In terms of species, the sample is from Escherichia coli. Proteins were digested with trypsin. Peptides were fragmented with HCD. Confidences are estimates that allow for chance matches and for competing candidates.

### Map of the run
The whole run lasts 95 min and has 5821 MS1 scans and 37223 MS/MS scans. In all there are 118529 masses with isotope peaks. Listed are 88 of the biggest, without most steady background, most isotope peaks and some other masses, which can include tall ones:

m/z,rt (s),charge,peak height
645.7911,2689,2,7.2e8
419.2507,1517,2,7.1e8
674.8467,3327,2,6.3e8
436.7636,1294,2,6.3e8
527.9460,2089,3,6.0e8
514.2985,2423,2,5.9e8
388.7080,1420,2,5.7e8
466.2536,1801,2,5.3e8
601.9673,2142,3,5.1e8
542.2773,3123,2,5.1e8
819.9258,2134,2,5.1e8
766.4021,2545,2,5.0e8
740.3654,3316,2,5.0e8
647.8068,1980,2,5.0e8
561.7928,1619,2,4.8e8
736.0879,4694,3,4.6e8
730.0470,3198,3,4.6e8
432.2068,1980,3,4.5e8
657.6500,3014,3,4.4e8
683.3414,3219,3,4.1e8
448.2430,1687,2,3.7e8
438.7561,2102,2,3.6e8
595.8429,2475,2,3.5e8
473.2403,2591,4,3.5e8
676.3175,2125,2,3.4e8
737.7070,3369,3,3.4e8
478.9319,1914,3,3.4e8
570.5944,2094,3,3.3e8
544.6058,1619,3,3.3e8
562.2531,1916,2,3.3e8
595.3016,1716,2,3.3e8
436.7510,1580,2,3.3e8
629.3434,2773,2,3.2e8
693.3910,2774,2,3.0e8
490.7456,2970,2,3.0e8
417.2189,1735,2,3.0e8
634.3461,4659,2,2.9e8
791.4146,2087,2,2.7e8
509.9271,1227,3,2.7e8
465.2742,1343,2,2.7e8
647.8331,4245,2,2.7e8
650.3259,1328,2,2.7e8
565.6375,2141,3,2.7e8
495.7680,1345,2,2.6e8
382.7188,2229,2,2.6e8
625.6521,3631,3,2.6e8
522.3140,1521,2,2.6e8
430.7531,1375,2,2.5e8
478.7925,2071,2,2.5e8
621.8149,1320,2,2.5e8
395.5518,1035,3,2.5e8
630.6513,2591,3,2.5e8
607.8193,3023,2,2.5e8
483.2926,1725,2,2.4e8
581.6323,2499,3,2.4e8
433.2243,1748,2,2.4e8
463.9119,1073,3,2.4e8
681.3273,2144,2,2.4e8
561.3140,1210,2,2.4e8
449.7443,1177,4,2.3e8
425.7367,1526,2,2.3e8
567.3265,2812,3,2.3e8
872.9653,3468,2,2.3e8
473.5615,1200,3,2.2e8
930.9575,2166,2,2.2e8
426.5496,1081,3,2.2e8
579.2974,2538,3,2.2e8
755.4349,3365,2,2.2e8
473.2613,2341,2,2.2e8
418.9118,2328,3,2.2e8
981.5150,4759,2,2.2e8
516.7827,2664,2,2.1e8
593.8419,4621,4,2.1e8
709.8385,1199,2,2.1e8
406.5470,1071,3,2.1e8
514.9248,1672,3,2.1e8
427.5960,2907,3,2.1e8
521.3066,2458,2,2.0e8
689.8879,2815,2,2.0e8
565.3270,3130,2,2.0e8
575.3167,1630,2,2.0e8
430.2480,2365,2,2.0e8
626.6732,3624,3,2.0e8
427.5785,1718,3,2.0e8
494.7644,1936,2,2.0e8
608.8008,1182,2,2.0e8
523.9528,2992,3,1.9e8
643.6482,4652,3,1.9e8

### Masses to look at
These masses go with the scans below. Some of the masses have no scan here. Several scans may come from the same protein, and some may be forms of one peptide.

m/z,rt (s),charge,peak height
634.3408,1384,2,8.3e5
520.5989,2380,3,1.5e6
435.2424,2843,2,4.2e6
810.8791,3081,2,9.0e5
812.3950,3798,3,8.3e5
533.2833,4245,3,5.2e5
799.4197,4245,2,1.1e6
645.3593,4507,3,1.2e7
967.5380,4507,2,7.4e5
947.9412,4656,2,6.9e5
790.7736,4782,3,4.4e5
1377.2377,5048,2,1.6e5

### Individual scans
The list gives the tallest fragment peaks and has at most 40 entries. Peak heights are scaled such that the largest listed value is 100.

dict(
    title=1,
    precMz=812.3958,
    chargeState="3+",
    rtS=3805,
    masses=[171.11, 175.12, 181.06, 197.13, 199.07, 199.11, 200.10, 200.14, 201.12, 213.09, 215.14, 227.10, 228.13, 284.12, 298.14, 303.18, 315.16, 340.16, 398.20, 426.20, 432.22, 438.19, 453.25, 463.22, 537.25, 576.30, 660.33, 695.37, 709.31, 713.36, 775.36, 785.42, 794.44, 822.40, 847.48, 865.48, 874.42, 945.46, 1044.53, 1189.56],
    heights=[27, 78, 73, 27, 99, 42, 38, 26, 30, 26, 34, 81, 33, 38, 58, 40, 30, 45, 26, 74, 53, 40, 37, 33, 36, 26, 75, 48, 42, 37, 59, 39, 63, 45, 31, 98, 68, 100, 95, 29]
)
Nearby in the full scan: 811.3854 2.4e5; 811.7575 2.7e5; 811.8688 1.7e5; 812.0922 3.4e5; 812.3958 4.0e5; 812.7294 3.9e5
First choice: (cam)-GWHVAFGPIDENTLQHLSGGDK [doubtful]; GWH(cam)VAFGPIDENTLQHLSGGDK [doubtful]
Protein: Helicase (Z5901, A0A9Q6ZA68), if the peptide is right
Peak annotations for the leading candidate: 438.19 b3 | 463.22 y5 | 537.25 b4 | 576.30 y6 | 713.36 y7

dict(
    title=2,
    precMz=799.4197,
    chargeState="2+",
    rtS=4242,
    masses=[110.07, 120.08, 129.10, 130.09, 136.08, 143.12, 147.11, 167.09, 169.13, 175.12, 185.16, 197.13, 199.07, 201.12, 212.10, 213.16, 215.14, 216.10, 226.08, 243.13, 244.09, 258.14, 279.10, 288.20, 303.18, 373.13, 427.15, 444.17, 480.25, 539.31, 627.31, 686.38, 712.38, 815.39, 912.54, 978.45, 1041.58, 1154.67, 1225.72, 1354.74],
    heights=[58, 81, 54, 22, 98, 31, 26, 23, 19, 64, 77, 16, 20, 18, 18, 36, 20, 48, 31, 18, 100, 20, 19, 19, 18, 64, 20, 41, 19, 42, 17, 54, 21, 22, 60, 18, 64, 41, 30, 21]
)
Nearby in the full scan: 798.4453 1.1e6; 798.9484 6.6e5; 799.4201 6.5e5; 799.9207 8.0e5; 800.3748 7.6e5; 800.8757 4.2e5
First choice: NEEALELLFGH(cam)LR [leaning]
Protein: Chaperedoxin (cnoX, P77395), if the peptide is right
Peak annotations: 110.07 immonium H | 120.08 immonium F | 175.12 y1 | 215.14 int LE-CO | 216.10 a2 | 226.08 b2-H2O | 243.13 int LE | 244.09 b2 | 288.20 y2 | 373.13 b3 | 427.15 b4-NH3 | 444.17 b4 | 539.31 y4 | 686.38 y5 | 912.54 y7 | 1041.58 y8 | 1154.67 y9 | 1354.74 y11

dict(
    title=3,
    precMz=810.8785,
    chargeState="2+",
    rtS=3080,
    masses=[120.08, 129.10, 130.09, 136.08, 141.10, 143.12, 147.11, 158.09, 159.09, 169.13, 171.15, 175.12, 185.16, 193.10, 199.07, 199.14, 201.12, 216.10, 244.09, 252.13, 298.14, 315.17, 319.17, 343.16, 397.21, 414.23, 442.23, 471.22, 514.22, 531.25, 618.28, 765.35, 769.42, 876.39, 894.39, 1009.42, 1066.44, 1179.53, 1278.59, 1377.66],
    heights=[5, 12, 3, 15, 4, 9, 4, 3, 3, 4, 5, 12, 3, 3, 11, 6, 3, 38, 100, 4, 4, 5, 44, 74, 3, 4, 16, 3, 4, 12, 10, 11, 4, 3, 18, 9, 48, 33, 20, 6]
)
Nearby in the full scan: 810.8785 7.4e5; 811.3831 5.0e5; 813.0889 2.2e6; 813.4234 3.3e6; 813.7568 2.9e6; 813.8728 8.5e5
First choice: (cam)-GEVVLGDEFSPDGSR [leaning]
Protein: Phosphoribosylaminoimidazole-succinocarboxamide synthase (purC, P0A7D9), if the peptide is right
Peak annotations: 120.08 immonium F | 158.09 y1-NH3 | 171.15 int VV-CO | 175.12 y1 | 199.14 int VV | 216.10 a2 | 244.09 b2 | 315.17 a3 | 319.17 y3 | 343.16 b3 | 442.23 b4 | 514.22 y5-NH3 | 531.25 y5 | 618.28 y6 | 765.35 y7 | 876.39 y8-H2O | 894.39 y8 | 1009.42 y9 | 1066.44 y10 | 1179.53 y11 | 1278.59 y12 | 1377.66 y13

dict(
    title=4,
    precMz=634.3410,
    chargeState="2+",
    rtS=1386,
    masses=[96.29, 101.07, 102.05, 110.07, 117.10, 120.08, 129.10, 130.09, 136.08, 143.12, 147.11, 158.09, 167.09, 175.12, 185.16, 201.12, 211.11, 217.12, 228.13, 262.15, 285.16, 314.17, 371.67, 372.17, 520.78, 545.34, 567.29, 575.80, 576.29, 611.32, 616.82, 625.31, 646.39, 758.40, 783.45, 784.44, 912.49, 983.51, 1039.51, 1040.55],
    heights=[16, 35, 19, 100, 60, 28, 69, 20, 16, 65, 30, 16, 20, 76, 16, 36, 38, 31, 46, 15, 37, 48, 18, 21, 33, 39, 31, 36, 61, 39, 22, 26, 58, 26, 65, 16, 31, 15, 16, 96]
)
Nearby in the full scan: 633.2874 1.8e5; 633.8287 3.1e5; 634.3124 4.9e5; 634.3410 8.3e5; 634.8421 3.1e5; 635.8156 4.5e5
First choice: VQGAEHTGLLSR [confident]
Protein: Helicase (Z5901, A0A9Q6ZA68)
Peak annotations: 101.07 immonium Q | 102.05 immonium E | 110.07 immonium H | 158.09 y1-NH3 | 175.12 y1 | 201.12 int LS | 211.11 b2-NH3 | 228.13 b2 | 262.15 y2 | 285.16 b3 | 520.78 y10^2 | 545.34 y5 | 575.80 y11-H2O^2 | 576.29 y11-NH3^2 | 646.39 y6 | 783.45 y7 | 912.49 y8 | 983.51 y9 | 1040.55 y10

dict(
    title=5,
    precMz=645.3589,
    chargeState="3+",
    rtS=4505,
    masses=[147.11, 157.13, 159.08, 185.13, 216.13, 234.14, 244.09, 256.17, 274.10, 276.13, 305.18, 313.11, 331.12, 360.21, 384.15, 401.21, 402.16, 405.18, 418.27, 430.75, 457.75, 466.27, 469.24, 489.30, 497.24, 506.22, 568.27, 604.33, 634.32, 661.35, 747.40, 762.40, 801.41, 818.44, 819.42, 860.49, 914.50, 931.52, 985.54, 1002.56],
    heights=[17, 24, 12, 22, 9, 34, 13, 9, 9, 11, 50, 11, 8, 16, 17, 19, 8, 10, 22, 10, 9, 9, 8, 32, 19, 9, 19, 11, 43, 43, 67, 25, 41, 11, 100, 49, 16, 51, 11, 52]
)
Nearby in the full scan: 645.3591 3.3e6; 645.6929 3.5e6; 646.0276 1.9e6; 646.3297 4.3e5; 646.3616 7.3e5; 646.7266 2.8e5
First choice: KTFQEILAALGTGDALASK [confident]
Protein: Chaperedoxin (cnoX, P77395)
Peak annotations: 147.11 y1 | 157.13 int LA-CO | 159.08 int GT | 185.13 int LA | 216.13 y2-H2O | 234.14 y2 | 244.09 int GDA | 256.17 int LAA | 274.10 int TGD | 276.13 int FQ | 305.18 y3 | 331.12 int GTGD | 401.21 y9-H2O^2 | 405.18 int FQE | 418.27 y4 | 430.75 b7^2 | 457.75 b8-NH3^2 | 466.27 b8^2 | 489.30 y5 | 506.22 int TFQE | 604.33 y6 | 634.32 b5 | 661.35 y7 | 747.40 b6 | 762.40 y8 | 801.41 y9-H2O | 819.42 y9 | 860.49 b7 | 914.50 b8-NH3 | 931.52 b8 | 985.54 b9-NH3 | 1002.56 b9

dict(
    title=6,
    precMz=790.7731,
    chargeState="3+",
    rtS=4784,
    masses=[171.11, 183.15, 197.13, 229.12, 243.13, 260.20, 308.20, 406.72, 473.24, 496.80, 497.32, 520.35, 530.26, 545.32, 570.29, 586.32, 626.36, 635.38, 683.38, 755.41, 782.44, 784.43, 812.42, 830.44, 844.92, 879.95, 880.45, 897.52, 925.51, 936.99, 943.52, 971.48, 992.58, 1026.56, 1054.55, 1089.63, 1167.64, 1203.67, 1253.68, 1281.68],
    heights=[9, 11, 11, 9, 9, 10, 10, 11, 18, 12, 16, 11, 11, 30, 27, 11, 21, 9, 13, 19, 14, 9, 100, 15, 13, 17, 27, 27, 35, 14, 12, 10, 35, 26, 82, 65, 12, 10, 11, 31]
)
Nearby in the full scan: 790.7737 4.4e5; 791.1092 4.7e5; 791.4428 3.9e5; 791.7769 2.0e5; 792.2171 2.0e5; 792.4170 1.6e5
First choice: (cam)-RLGIEEGIELNPPLFDLFLK [leaning]
Protein: Phosphoribosylaminoimidazole-succinocarboxamide synthase (purC, P0A7D9), if the peptide is right
Peak annotations: 171.11 int LG | 229.12 int DL | 243.13 int IE | 260.20 y2 | 308.20 int PPL | 406.72 b7^2 | 473.24 int PLFD | 496.80 y8^2 | 497.32 b4 | 520.35 y4 | 545.32 y9^2 | 570.29 int PPLFD | 586.32 int PLFDL | 626.36 b5 | 635.38 y5 | 683.38 int PPLFDL | 755.41 b6 | 782.44 y6 | 784.43 a7 | 812.42 b7 | 897.52 a8 | 925.51 b8 | 992.58 y8 | 1026.56 a9 | 1054.55 b9 | 1089.63 y9 | 1167.64 b10 | 1203.67 y10 | 1253.68 a11 | 1281.68 b11

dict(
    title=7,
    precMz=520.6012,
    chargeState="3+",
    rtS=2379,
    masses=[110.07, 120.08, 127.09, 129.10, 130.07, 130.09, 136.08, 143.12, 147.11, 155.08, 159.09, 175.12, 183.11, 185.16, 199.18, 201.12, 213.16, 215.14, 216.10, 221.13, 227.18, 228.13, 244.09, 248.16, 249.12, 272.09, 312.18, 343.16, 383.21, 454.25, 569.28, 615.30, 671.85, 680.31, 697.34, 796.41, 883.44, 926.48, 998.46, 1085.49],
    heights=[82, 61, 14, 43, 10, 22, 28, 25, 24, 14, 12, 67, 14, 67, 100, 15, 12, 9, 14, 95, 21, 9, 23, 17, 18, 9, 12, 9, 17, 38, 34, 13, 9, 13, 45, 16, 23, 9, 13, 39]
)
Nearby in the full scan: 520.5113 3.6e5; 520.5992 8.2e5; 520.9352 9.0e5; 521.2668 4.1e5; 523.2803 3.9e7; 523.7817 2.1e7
First choice: LITFSDSVQDAAHR [confident]
Protein: Helicase (Z5901, A0A9Q6ZA68)
Peak annotations: 110.07 immonium H | 120.08 immonium F | 175.12 y1 | 199.18 a2 | 215.14 int IT | 216.10 int QD-CO | 221.13 int TF-CO | 227.18 b2 | 228.13 int VQ | 244.09 int QD | 249.12 int TF | 312.18 y2 | 343.16 int VQD | 383.21 y3 | 454.25 y4 | 569.28 y5 | 680.31 y6-NH3 | 697.34 y6 | 796.41 y7 | 883.44 y8 | 998.46 y9 | 1085.49 y10

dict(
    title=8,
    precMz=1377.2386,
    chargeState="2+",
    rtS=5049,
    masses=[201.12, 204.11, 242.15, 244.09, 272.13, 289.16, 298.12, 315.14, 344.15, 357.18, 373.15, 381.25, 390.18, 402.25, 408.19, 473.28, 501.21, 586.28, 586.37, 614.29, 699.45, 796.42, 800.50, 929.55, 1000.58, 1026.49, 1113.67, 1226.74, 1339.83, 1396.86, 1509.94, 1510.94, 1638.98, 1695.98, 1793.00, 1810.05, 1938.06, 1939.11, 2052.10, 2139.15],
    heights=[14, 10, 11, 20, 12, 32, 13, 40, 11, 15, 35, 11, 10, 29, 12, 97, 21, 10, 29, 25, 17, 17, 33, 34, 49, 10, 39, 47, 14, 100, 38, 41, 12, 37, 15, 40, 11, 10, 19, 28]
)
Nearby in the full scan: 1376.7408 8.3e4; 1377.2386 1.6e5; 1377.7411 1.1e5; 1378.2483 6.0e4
First choice: DAWQLSNQNGEIGLLLAETLIALNR isolated at M+1 [confident]
Protein: Chaperedoxin (cnoX, P77395)
Peak annotations: 201.12 int LS | 242.15 int QL | 272.13 y2-NH3 | 289.16 y2 | 315.14 int WQ | 357.18 int GEIG | 373.15 b3 | 402.25 y3 | 473.28 y4 | 501.21 b4 | 586.37 y5 | 614.29 b5 | 699.45 y6 | 800.50 y7 | 929.55 y8 | 1000.58 y9 | 1113.67 y10 | 1226.74 y11 | 1339.83 y12 | 1396.86 y13 | 1509.94 y14 | 1510.94 y14 M+1 | 1638.98 y15 | 1695.98 y16 | 1793.00 y17-NH3 | 1810.05 y17 | 2139.15 y20

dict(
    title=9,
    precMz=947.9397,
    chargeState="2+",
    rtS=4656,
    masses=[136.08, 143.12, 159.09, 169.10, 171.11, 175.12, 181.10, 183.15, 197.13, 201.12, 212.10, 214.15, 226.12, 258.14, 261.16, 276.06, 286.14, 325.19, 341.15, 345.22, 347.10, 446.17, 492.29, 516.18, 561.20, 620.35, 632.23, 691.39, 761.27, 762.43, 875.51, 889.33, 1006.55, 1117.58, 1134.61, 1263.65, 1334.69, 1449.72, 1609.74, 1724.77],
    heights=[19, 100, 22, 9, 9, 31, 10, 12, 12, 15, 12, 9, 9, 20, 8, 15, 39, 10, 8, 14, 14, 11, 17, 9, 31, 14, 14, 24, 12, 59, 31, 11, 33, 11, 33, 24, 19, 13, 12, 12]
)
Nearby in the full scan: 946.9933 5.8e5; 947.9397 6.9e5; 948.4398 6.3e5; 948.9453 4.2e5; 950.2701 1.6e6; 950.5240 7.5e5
First choice: (cam)-LDC(cam)DAEQMIAAQFGLR [fairly confident]
Protein: Chaperedoxin (cnoX, P77395)
Peak annotations: 143.12 a1 | 171.11 b1 | 175.12 y1 | 258.14 a2 | 276.06 int DC(cam) | 286.14 b2 | 345.22 y3 | 347.10 int C(cam)DA | 446.17 b3 | 492.29 y4 | 561.20 b4 | 620.35 y5 | 632.23 b5 | 691.39 y6 | 761.27 b6 | 762.43 y7 | 875.51 y8 | 889.33 b7 | 1006.55 y9 | 1117.58 y10-NH3 | 1134.61 y10 | 1263.65 y11 | 1334.69 y12 | 1449.72 y13 | 1609.74 y14 | 1724.77 y15

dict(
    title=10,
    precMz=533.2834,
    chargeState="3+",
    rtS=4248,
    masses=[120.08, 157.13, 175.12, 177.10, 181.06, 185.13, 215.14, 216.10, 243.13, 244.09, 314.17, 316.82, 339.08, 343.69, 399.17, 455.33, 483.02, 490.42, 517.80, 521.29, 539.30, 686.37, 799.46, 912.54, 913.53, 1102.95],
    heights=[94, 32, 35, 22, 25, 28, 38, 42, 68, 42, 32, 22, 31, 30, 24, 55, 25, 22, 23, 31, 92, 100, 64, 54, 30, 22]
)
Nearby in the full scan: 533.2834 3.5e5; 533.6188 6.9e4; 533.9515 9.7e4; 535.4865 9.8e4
First choice: NEEALELLFGH(cam)LR [leaning]
Protein: Chaperedoxin (cnoX, P77395), if the peptide is right
Peak annotations: 120.08 immonium F | 157.13 int AL-CO | 175.12 y1 | 185.13 int AL | 215.14 int LE-CO | 216.10 a2 | 243.13 int LE | 244.09 b2 | 314.17 int EAL | 343.69 y5^2 | 399.17 int FGH(cam) | 521.29 y8^2 | 539.30 y4 | 686.37 y5 | 799.46 y6 | 912.54 y7

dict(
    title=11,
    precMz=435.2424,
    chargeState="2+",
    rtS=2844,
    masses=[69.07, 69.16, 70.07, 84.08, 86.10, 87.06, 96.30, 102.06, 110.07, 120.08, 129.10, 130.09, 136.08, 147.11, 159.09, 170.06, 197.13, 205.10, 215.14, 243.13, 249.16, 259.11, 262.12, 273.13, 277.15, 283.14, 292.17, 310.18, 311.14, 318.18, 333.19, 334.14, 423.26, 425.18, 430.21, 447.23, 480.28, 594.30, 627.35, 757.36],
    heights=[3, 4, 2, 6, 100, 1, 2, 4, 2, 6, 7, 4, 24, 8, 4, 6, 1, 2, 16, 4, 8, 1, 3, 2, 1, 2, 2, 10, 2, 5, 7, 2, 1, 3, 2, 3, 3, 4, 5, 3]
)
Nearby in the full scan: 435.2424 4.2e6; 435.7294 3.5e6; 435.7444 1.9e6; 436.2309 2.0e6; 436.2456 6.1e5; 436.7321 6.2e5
First choice: LEFGLYK [confident]
Protein: Phosphoribosylaminoimidazole-succinocarboxamide synthase (purC, P0A7D9)
Peak annotations: 84.08 immonium K-NH3 | 86.10 immonium L/I | 102.06 immonium E | 120.08 immonium F | 129.10 y1-H2O | 130.09 y1-NH3 | 136.08 immonium Y | 147.11 y1 | 205.10 int FG | 215.14 a2 | 243.13 b2 | 249.16 int LY-CO | 277.15 int LY | 292.17 y2-H2O | 310.18 y2 | 318.18 int FGL | 334.14 int EFG | 423.26 y3 | 480.28 y4 | 627.35 y5

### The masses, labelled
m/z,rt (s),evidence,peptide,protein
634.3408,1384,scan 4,VQGAEHTGLLSR,Helicase (A0A9Q6ZA68)
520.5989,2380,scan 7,LITFSDSVQDAAHR,Helicase (A0A9Q6ZA68)
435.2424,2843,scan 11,LEFGLYK,purC
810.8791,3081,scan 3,(cam)-GEVVLGDEFSPDGSR (uncertain),"purC, if the peptide is right"
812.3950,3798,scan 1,(cam)-GWHVAFGPIDENTLQHLSGGDK (only a guess),"Helicase (A0A9Q6ZA68), if the peptide is right"
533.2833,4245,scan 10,NEEALELLFGH(cam)LR (uncertain),"cnoX, if the peptide is right"
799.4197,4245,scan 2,NEEALELLFGH(cam)LR (uncertain),"cnoX, if the peptide is right"
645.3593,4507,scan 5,KTFQEILAALGTGDALASK,cnoX
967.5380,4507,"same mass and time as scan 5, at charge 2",KTFQEILAALGTGDALASK,cnoX
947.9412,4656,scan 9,(cam)-LDC(cam)DAEQMIAAQFGLR,cnoX
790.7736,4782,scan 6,(cam)-RLGIEEGIELNPPLFDLFLK (uncertain),"purC, if the peptide is right"
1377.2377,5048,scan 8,DAWQLSNQNGEIGLLLAETLIALNR isolated at M+1,cnoX

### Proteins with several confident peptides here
- Scans 4 and 7: 2 peptides of Helicase (Z5901, A0A9Q6ZA68). These scans cover residues 638-651 and 993-1004 of its 2113 residues. Scan 1 may belong here too.
- Scans 5, 8 and 9: 3 peptides of Chaperedoxin (cnoX, P77395). These scans cover residues 61-76, 139-163 and 256-274 of its 284 residues. Scans 2 and 10 may belong here too.